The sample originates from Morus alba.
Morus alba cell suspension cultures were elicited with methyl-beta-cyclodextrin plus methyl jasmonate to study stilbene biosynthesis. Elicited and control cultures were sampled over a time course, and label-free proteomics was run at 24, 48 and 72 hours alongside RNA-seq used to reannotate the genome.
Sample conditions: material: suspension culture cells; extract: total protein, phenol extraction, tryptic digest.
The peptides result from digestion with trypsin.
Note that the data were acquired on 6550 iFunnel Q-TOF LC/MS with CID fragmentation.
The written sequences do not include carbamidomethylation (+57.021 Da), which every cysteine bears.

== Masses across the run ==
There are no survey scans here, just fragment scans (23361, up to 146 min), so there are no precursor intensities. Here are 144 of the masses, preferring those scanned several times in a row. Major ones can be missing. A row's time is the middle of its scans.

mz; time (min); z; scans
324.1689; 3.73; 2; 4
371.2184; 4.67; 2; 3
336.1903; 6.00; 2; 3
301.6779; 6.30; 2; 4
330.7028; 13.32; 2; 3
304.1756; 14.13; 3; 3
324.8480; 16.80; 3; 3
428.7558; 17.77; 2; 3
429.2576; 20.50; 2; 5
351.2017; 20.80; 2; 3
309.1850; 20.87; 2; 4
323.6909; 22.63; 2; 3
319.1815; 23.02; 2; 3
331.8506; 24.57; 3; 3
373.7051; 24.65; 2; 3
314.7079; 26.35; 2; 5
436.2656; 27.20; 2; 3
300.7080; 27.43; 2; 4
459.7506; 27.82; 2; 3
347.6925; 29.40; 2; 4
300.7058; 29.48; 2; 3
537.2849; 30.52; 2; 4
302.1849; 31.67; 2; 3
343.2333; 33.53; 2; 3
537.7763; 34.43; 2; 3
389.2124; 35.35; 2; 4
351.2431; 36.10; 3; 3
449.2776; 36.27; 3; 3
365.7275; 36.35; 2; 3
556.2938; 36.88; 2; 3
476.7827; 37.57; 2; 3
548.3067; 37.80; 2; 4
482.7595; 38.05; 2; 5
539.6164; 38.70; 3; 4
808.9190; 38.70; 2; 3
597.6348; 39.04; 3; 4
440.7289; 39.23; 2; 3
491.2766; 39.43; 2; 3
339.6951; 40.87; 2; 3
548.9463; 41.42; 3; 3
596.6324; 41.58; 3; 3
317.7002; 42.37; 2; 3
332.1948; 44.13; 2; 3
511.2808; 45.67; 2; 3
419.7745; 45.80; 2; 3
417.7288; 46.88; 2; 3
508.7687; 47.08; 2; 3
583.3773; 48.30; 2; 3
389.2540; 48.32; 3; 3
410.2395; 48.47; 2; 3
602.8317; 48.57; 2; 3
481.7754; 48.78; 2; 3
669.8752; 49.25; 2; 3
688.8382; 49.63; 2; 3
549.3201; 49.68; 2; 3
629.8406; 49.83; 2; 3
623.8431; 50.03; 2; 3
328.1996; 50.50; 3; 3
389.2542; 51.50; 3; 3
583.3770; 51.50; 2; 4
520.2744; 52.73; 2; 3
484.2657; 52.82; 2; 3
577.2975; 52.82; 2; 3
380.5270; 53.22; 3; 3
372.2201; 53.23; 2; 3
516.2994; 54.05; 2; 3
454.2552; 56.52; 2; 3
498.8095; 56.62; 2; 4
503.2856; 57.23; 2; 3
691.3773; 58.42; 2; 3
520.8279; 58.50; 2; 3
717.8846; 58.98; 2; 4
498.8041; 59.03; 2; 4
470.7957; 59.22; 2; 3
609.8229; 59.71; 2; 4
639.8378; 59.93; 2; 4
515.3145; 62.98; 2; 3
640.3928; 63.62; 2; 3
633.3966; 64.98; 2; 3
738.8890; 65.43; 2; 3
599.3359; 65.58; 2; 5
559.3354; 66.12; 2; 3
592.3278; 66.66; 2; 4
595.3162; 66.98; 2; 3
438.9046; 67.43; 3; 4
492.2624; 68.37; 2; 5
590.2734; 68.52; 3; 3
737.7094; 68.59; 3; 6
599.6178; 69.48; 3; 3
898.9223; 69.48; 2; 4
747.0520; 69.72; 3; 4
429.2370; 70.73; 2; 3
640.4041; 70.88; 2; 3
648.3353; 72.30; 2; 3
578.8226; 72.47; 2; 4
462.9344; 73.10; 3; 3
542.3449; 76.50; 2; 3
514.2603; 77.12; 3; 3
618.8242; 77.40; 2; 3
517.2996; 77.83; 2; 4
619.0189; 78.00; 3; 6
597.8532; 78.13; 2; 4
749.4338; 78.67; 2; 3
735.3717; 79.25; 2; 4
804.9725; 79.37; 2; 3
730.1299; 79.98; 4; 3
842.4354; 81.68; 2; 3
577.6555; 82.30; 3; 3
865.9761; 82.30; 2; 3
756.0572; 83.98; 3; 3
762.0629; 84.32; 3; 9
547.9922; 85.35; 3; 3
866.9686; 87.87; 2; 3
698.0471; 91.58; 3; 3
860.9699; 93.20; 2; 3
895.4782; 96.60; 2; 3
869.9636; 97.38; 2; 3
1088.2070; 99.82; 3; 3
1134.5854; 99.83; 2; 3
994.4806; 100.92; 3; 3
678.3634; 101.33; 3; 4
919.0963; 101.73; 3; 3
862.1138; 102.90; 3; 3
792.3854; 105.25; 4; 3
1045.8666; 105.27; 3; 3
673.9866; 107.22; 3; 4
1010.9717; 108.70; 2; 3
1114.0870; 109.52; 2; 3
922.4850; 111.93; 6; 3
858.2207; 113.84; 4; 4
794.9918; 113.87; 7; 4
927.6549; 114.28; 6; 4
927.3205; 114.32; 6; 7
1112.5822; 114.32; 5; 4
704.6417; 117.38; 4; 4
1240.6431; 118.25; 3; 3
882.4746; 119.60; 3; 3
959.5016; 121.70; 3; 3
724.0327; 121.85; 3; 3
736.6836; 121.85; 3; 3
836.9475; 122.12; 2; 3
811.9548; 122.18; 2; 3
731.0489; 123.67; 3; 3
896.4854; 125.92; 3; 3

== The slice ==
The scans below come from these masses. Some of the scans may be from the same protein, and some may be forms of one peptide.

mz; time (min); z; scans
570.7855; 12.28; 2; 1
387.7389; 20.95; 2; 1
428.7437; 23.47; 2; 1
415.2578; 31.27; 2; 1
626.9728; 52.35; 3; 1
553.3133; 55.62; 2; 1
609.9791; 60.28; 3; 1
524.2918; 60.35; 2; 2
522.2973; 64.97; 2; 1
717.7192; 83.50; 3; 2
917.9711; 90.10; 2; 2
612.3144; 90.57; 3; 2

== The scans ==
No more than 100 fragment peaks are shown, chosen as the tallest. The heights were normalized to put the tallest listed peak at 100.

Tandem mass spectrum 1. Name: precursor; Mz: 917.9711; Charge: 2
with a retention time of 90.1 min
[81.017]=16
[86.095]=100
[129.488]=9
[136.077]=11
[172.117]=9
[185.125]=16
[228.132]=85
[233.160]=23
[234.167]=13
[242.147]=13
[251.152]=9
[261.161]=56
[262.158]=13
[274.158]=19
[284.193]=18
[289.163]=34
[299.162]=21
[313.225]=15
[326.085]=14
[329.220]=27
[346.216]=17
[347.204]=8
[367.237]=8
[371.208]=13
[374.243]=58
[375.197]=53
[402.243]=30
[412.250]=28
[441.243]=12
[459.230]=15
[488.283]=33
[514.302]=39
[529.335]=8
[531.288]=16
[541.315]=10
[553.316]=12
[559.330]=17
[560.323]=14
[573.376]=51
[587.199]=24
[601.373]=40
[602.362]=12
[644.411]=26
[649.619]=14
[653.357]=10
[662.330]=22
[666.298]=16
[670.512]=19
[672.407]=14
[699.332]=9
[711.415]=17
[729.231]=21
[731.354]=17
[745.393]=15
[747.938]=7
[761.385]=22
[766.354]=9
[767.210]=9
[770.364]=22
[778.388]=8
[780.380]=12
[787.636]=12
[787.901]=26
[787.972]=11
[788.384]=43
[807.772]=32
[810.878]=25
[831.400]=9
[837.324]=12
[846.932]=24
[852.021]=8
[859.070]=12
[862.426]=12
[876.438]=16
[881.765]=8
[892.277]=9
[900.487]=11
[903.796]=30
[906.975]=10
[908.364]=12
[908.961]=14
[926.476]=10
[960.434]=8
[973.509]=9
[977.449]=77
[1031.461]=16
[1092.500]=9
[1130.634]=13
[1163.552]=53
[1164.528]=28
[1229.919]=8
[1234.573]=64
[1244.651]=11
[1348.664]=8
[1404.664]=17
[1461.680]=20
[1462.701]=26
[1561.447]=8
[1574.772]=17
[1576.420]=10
Labelled peaks:
y3: 402.243
y4: 531.288
y6: 761.385
y7: 862.426
y8: 977.449
y9: 1163.552
y10: 1234.573
y12: 1404.664
y13: 1461.680
y13(2+): 731.354
y14: 1574.772
y14(2+): 787.901
b2: 261.161
b3: 374.243
b5: 488.283
b6: 601.373
b7: 672.407
b9: 973.509
y8-NH3: 960.434
a2: 233.160
a6: 573.376
a7: 644.411
prec-H2O(2+): 908.961
int(IGG): 228.132
int(GIA): 242.147
int(IAW): 371.208
Imm-L/I: 86.095
Call: LFIGGIAWDTTEENLR (confident)
Protein: DAZ-associated protein 1 (L484_005944, W9QSX8, Morus notabilis)

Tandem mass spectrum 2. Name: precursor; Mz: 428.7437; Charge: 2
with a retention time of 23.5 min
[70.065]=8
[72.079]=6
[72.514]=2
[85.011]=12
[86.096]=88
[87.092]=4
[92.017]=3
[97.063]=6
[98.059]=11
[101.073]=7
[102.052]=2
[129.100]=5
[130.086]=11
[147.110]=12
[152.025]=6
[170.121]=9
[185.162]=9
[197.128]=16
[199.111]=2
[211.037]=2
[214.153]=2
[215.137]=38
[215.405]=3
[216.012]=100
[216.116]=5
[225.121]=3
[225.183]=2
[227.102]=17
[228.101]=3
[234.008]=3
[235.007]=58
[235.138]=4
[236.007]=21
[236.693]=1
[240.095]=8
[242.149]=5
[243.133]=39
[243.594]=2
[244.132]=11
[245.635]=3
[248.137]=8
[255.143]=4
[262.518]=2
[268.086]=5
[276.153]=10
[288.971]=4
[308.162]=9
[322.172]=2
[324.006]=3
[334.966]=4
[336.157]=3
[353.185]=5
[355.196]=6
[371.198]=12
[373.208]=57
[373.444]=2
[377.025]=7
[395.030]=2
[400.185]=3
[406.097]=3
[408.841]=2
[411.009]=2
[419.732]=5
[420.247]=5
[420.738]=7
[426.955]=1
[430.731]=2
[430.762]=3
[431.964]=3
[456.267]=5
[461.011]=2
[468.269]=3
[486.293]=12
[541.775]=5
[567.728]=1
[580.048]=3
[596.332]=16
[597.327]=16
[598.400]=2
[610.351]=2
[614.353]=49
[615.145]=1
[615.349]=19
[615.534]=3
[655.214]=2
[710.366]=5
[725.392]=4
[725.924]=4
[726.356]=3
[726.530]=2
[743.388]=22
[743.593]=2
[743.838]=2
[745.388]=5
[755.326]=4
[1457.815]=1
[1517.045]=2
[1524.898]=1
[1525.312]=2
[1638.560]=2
Labelled peaks:
y2: 276.153
y3: 373.208
y4: 486.293
y5: 614.353
y6: 743.388
b2: 243.133
b3: 371.198
b6: 710.366
y1-NH3: 130.086
y3-H2O: 355.196
y4-NH3(2+): 235.138
y5-H2O: 596.332
y5-NH3: 597.327
y6-H2O: 725.392
y6-NH3: 726.356
b2-H2O: 225.121
b3-H2O: 353.185
a2: 215.137
prec-H2O(2+): 419.732
int(QL-CO): 214.153
int(PE): 227.102
int(QL): 242.149
Imm-P: 70.065
Imm-L/I: 86.096
Call: LEQLPEK (confident)
Protein: 10 kDa chaperonin (L484_008030, W9QU16, Morus notabilis)

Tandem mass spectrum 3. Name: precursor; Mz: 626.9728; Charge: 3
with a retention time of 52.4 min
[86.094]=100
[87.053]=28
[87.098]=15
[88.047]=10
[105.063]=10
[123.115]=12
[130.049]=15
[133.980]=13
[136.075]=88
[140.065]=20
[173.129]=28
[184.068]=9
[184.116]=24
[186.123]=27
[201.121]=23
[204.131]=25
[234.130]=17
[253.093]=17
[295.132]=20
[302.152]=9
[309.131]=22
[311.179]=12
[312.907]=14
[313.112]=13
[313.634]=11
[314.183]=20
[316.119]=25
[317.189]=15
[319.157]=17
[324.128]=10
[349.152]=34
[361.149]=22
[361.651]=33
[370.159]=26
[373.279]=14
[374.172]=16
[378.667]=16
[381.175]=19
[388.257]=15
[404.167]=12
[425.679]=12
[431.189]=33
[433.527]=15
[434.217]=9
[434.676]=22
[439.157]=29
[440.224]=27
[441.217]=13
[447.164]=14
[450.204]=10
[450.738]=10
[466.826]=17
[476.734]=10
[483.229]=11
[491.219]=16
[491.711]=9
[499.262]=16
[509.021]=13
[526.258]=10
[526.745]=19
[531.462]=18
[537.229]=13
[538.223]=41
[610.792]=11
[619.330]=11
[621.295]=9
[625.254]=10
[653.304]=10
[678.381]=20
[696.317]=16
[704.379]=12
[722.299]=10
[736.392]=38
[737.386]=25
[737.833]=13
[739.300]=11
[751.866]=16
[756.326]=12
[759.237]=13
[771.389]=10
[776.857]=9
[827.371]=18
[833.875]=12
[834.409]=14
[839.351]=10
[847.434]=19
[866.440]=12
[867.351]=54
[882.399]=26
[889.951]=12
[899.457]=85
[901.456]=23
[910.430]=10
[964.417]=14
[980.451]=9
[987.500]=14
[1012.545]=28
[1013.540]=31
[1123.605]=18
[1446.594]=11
Labelled peaks:
y2: 204.131
y4: 388.257
y7: 736.392
y8: 899.457
y9: 1012.545
b2: 253.093
b3: 324.128
b4: 439.157
b5: 538.223
b6: 625.254
b7: 739.300
b8: 867.351
b9: 980.451
y2-H2O: 186.123
b7-H2O(2+): 361.149
prec-NH3(3+): 621.295
int(YAN): 349.152
Imm-L/I: 86.094
Imm-Y: 136.075
Imm-L/I+i: 87.098
y9+i: 1013.540
Call: DHADVSNQLYANYAIGK (confident)
Protein: V-type proton ATPase subunit (L484_006060, W9QL95, Morus notabilis)

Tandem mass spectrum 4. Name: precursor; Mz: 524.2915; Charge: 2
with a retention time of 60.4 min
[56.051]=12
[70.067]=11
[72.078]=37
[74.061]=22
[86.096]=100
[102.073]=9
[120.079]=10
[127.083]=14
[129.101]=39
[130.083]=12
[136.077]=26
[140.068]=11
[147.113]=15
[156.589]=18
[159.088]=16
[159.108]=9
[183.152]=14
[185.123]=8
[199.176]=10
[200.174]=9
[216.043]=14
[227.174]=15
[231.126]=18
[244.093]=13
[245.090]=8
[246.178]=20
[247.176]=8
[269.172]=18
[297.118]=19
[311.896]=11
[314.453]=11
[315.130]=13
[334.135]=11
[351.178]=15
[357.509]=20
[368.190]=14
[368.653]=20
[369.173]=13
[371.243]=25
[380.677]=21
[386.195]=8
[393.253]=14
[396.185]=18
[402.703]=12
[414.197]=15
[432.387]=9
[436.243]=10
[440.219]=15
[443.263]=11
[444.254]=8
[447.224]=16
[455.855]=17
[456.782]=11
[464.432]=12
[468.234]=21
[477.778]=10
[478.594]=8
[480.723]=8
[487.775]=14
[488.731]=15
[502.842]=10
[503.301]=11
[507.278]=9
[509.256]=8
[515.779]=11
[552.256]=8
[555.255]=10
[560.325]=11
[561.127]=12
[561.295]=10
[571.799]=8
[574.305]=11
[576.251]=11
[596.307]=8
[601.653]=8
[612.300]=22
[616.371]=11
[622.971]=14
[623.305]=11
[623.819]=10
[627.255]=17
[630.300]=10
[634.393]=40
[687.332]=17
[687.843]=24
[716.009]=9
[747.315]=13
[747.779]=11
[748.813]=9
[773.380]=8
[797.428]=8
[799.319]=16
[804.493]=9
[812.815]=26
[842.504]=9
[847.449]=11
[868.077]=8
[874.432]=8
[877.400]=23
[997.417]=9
Labelled peaks:
y1: 147.113
y2: 246.178
y3: 393.253
y5: 634.393
y7: 804.493
b2: 244.093
b3: 315.130
b4: 414.197
y1-H2O: 129.101
y4-H2O: 503.301
b3-H2O: 297.118
b4-H2O: 396.185
prec-NH3(2+): 515.779
Imm-V: 72.078
Imm-L/I: 86.096
Imm-F: 120.079
Call: ENAVLQFVK (probable)
Protein: Cysteine proteinase inhibitor (L484_004721, W9RU19, Morus notabilis)

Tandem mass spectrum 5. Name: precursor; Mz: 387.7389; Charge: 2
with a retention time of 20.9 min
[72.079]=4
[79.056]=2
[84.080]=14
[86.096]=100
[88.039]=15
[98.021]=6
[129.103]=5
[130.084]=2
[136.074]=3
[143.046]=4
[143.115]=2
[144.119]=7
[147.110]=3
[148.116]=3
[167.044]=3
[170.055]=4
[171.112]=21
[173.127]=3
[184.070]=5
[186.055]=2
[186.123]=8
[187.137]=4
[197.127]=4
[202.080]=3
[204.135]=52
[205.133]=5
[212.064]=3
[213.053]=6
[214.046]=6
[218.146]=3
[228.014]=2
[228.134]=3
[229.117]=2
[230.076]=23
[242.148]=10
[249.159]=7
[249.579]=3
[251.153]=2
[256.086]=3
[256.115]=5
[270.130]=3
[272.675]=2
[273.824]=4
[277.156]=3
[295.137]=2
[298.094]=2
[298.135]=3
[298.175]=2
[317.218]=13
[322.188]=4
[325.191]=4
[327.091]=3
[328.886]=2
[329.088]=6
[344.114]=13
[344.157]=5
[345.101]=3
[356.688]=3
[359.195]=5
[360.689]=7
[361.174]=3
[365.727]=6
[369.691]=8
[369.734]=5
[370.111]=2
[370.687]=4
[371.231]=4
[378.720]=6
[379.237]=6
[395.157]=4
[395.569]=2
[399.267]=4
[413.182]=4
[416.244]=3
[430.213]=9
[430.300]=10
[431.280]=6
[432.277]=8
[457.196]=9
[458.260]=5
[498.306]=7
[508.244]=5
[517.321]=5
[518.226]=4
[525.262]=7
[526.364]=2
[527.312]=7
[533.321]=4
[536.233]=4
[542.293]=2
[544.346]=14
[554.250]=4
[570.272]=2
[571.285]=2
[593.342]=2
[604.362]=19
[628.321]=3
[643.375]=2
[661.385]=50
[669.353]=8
Labelled peaks:
y1: 147.110
y2: 218.146
y4: 432.277
y5: 533.321
y6: 604.362
y7: 661.385
b2: 171.112
b3: 242.148
y1-H2O: 129.103
y1-NH3: 130.084
y7-H2O: 643.375
y7-H2O(2+): 322.188
b4-H2O: 325.191
a2: 143.115
Imm-K-NH3: 84.080
Imm-L/I: 86.096
Call: LGATTIAK (probable)
Protein: Pectin acetylesterase (L484_021346, W9SIN9, Morus notabilis)

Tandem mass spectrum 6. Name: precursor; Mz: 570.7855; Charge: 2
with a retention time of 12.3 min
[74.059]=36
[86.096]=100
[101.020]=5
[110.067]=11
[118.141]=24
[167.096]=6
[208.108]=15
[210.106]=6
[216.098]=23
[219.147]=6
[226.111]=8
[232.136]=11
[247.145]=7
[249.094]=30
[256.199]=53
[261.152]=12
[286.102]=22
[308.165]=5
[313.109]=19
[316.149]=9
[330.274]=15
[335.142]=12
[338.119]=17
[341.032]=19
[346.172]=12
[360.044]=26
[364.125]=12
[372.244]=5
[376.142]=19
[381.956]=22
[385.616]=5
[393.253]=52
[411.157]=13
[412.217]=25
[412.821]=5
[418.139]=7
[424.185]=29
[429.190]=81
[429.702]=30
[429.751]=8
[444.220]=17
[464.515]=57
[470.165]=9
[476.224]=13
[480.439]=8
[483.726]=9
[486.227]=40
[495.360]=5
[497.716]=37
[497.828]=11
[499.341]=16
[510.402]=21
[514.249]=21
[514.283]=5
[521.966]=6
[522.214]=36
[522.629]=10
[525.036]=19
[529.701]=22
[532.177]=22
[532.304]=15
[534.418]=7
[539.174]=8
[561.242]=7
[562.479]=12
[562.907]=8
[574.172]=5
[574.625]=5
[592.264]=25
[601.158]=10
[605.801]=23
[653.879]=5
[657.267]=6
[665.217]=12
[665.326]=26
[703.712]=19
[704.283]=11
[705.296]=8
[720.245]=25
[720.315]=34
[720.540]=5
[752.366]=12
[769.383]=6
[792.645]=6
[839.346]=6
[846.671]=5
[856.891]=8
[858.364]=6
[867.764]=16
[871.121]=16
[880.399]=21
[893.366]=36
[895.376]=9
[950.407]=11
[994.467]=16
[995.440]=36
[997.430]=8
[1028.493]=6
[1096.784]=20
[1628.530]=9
Labelled peaks:
y2: 261.152
y6: 720.315
b6: 665.326
b7: 752.366
b8: 880.399
b9: 994.467
Imm-L/I: 86.096
Call: HGLLDESQNK (probable)
Protein: 40S ribosomal protein S9-2 (L484_006534, W9QV98, Morus notabilis)

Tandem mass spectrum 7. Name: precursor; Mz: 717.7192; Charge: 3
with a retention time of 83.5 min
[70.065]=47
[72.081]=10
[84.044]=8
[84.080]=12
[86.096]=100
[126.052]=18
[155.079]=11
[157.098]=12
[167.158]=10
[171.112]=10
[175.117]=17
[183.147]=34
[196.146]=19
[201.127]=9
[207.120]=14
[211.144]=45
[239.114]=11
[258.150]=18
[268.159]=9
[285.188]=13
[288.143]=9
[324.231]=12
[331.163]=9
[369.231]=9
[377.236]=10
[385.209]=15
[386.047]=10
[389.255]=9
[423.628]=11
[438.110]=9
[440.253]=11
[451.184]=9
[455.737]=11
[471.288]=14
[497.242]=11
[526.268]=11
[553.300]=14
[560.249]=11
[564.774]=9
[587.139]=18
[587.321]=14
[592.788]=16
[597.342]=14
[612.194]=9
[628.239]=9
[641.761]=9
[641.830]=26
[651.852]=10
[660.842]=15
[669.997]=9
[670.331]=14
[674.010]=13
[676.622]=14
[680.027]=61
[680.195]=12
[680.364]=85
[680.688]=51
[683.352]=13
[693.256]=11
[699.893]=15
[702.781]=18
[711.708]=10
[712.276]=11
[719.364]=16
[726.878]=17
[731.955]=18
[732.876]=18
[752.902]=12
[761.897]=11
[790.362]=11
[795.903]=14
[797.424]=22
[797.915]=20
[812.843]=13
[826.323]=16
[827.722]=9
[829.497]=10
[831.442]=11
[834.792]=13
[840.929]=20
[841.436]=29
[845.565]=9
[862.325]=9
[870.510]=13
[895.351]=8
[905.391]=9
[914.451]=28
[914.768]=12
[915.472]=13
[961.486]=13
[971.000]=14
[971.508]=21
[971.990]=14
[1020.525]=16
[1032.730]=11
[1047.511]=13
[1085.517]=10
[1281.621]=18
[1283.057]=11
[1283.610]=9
Labelled peaks:
y1: 175.117
y7: 831.442
y9: 1047.511
y10(2+): 592.788
y11: 1281.621
y14(2+): 761.897
y15(2+): 797.424
y16(2+): 840.929
y17(2+): 914.451
y18(2+): 971.000
b2: 211.144
b3: 324.231
b4: 471.288
b9: 870.510
b13(2+): 660.842
b15(2+): 752.902
b12-H2O(2+): 587.321
b13-H2O(2+): 651.852
a2: 183.147
prec-H2O(3+): 711.708
Imm-P: 70.065
Imm-E-H2O: 84.044
Imm-L/I: 86.096
y16(2+)+i: 841.436
y18(2+)+i: 971.508
Call: IPLFSAAGLPHSEIAAQICR (confident)
Protein: V-type proton ATPase subunit (L484_006060, W9QL95, Morus notabilis)

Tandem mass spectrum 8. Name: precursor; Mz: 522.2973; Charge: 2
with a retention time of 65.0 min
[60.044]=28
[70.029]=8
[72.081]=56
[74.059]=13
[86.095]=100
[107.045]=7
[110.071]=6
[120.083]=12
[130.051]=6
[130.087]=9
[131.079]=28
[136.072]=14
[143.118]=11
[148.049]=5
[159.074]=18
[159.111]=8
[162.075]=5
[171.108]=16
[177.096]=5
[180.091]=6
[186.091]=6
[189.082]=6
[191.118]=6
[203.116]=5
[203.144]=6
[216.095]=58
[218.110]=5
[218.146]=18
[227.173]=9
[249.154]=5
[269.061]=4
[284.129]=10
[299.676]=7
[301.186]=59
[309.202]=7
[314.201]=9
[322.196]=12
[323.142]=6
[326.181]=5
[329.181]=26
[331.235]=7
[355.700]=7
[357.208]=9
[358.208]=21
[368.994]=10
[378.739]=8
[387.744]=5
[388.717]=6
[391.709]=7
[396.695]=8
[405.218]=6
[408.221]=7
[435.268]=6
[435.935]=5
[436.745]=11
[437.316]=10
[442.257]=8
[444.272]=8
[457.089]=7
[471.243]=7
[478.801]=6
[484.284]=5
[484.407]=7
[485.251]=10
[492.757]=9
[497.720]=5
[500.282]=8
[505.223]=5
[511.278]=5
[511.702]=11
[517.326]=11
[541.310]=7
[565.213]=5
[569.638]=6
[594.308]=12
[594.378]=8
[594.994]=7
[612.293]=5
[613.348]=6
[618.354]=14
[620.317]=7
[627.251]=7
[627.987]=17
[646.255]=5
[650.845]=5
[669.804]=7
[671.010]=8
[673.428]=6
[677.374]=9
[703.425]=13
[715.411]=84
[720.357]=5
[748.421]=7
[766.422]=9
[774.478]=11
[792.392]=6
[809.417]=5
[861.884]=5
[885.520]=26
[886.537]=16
Labelled peaks:
y2: 218.146
y3: 331.235
y5: 618.354
y6: 715.411
y6(2+): 358.208
y8: 885.520
b2: 159.074
b3: 216.095
b4: 329.181
y1-NH3: 130.087
y3-NH3: 314.201
b5-H2O: 408.221
b6-H2O: 594.308
a1: 60.044
a2: 131.079
a4: 301.186
Imm-T: 74.059
Imm-L/I: 86.095
Call: SAGLPWTIAK (confident)
Protein: Acylpyruvase FAHD1 (L484_007204, W9SF71, Morus notabilis)

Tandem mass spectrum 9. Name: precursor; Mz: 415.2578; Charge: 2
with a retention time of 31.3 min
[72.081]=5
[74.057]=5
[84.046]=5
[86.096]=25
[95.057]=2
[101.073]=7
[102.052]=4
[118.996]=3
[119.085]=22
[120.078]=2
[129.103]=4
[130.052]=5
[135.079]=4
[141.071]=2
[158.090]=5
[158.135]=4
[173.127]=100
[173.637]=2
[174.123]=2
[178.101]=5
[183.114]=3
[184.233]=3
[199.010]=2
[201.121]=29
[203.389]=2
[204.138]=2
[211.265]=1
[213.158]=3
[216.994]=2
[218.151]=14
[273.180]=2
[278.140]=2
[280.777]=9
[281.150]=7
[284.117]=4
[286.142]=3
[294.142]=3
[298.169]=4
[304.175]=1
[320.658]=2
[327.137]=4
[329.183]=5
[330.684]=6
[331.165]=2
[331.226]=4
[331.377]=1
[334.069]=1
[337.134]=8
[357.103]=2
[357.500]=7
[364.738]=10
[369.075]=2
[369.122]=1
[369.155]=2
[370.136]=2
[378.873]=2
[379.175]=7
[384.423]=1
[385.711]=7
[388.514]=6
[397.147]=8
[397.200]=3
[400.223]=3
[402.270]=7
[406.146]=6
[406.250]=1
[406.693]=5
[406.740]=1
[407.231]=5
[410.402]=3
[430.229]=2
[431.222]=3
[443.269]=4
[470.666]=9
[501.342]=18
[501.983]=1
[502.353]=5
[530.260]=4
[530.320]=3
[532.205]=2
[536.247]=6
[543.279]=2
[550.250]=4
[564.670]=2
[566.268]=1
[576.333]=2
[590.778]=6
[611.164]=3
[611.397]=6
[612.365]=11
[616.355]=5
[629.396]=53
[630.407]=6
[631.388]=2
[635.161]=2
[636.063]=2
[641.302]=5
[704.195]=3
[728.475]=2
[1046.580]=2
Labelled peaks:
y2: 218.151
y4: 402.270
y5: 501.342
y6: 629.396
y7: 728.475
y7(2+): 364.738
b2: 201.121
b3: 329.183
b6: 612.365
y1-H2O: 129.103
b2-H2O: 183.114
a2: 173.127
prec-H2O(2+): 406.250
prec-NH3(2+): 406.740
Imm-V: 72.081
Imm-Q-NH3: 84.046
Imm-L/I: 86.096
Imm-Q: 101.073
Call: TVQVALAK (probable)
Protein: Microtubule-associated protein 70-2 (L484_005541, W9QPZ4, Morus notabilis)

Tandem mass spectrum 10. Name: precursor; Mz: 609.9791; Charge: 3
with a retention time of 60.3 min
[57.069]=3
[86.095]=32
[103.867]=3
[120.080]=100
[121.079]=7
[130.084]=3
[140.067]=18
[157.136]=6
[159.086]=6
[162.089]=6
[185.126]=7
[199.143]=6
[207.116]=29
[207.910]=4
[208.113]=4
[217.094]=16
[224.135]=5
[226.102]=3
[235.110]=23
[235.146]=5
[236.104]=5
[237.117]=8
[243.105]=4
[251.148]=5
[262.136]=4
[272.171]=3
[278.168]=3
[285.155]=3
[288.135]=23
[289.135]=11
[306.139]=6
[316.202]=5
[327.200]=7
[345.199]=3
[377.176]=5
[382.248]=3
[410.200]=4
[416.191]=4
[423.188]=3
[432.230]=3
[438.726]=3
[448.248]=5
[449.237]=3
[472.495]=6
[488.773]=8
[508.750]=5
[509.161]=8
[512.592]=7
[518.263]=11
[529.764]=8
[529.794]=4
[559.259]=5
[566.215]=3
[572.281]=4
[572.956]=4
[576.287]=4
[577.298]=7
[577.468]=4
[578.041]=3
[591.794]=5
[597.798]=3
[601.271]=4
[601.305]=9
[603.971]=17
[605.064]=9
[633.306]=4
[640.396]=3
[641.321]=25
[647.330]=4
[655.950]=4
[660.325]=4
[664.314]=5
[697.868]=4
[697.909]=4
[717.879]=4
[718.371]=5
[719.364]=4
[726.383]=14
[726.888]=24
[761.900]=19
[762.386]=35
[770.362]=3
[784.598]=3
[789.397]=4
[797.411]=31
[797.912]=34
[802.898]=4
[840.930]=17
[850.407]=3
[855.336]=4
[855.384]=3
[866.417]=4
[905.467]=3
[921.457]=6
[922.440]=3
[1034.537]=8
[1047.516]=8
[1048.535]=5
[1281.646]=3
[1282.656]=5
Against scan 7, this peptide measures about 323.22 Da lighter. The peaks in common include scan 7's y9, y11, y14(2+), y15(2+) and y16(2+).
Labelled peaks:
y4: 576.287
y5: 647.330
y6: 718.371
y9: 1047.516
y11: 1281.646
y11(2+): 641.321
y12(2+): 697.868
y13(2+): 726.383
y14(2+): 761.900
y15(2+): 797.411
y16(2+): 840.930
b2: 235.110
b3: 306.139
b4: 377.176
y4-NH3: 559.259
b2-H2O: 217.094
b3-H2O: 288.135
b5-H2O: 416.191
b9-H2O: 850.407
a2: 207.116
prec-H2O(3+): 603.971
Imm-L/I: 86.095
Imm-F: 120.080
y13(2+)+i: 726.888
y15(2+)+i: 797.912
Call: FSAAGLPHSEIAAQICR (confident)
Protein: V-type proton ATPase subunit (L484_006060, W9QL95, Morus notabilis)

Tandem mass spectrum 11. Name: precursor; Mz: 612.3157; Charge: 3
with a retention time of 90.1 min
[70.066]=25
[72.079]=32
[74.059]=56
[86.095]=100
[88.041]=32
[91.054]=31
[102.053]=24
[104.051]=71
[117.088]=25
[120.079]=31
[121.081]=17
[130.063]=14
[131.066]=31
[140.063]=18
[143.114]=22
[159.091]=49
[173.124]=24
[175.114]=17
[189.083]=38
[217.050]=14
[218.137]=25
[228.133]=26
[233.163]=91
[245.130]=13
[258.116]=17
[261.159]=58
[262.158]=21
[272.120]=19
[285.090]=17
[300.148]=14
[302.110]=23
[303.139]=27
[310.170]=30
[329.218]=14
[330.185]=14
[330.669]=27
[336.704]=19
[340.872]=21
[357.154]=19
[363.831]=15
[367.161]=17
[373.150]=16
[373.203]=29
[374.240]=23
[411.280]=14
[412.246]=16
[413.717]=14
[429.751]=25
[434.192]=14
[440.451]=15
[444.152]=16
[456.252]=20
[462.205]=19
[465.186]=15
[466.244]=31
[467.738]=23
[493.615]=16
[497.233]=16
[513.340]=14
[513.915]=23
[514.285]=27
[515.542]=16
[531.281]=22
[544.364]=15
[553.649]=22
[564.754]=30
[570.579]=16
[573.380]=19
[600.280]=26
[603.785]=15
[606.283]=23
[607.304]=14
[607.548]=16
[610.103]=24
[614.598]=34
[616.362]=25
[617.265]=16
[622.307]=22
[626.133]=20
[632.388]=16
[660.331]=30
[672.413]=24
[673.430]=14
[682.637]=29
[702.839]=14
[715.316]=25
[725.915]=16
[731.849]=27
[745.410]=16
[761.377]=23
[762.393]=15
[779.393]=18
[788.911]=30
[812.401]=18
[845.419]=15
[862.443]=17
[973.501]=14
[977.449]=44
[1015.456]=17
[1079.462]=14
The same neutral mass as scan 1, in a different charge state and at about the same time. The peaks in common include scan 1's b2, b3, b7, b9, y4, y6, y7 and y8.
Labelled peaks:
y4: 531.281
y5: 660.331
y5(2+): 330.669
y6: 761.377
y7: 862.443
y8: 977.449
y12(2+): 702.839
b2: 261.159
b3: 374.240
b7: 672.413
b9: 973.501
y14-NH3(2+): 779.393
a2: 233.163
int(IGG): 228.133
int(AWD): 373.150
Imm-T: 74.059
Imm-L/I: 86.095
Imm-E: 102.053
Imm-F: 120.079
Imm-W: 159.091
Call: LFIGGIAWDTTEENLR (confident)
Protein: DAZ-associated protein 1 (L484_005944, W9QSX8, Morus notabilis)

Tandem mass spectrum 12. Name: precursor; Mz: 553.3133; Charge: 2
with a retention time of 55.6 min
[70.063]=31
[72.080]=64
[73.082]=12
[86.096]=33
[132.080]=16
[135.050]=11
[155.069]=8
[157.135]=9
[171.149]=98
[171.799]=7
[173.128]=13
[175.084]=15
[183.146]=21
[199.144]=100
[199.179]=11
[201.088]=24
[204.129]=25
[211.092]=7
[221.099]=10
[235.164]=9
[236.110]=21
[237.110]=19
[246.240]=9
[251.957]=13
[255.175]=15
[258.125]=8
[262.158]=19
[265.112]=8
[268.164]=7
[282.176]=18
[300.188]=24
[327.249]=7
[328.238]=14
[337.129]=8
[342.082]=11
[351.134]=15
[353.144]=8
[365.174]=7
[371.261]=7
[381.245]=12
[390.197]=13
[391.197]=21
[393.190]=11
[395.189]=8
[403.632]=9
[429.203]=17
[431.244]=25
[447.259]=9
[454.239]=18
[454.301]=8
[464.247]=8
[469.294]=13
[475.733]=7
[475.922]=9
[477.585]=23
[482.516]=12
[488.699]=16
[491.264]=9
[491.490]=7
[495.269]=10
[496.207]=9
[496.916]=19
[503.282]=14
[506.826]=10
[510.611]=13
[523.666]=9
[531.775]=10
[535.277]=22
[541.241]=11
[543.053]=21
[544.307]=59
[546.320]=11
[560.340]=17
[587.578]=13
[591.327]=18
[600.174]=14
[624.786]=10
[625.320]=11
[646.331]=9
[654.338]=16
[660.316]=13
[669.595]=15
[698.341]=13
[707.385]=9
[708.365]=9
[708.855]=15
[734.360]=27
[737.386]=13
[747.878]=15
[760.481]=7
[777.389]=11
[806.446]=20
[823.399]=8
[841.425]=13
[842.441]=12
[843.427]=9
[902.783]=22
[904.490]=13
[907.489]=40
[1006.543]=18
Labelled peaks:
y4: 390.197
y5: 503.282
y7: 707.385
y8: 806.446
y9: 907.489
y9(2+): 454.239
y10: 1006.543
b2: 199.144
b3: 300.188
y10-NH3(2+): 495.269
b3-H2O: 282.176
b4-H2O: 381.245
a2: 171.149
prec-H2O(2+): 544.307
Imm-V: 72.080
Imm-L/I: 86.096
Imm-V+i: 73.082
Call: VVTVGFIEGGK (probable)
Protein: IAA-amino acid hydrolase (L484_019193, W9QUF3, Morus notabilis)

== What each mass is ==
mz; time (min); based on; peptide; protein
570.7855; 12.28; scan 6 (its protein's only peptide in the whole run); HGLLDESQNK; 40S ribosomal protein S9-2 (W9QV98) (rests on one peptide)
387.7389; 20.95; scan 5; LGATTIAK; Pectin acetylesterase (W9SIN9)
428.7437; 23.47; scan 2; LEQLPEK; 10 kDa chaperonin (W9QU16)
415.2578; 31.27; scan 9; TVQVALAK; Microtubule-associated protein 70-2 (W9QPZ4)
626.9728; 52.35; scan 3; DHADVSNQLYANYAIGK; V-type proton ATPase subunit (W9QL95)
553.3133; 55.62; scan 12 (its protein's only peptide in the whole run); VVTVGFIEGGK; IAA-amino acid hydrolase (W9QUF3) (rests on one peptide)
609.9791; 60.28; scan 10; FSAAGLPHSEIAAQICR; V-type proton ATPase subunit (W9QL95)
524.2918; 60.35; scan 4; ENAVLQFVK; Cysteine proteinase inhibitor (W9RU19)
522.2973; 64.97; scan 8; SAGLPWTIAK; Acylpyruvase FAHD1 (W9SF71)
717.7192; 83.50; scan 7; IPLFSAAGLPHSEIAAQICR; V-type proton ATPase subunit (W9QL95)
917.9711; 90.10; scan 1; LFIGGIAWDTTEENLR; DAZ-associated protein 1 (W9QSX8)
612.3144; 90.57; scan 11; LFIGGIAWDTTEENLR; DAZ-associated protein 1 (W9QSX8)

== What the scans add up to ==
- Scans 3, 7 and 10: 3 peptides of V-type proton ATPase subunit (L484_006060, W9QL95, Morus notabilis). These scans cover residues 241-260 and 467-483 of its 563 residues.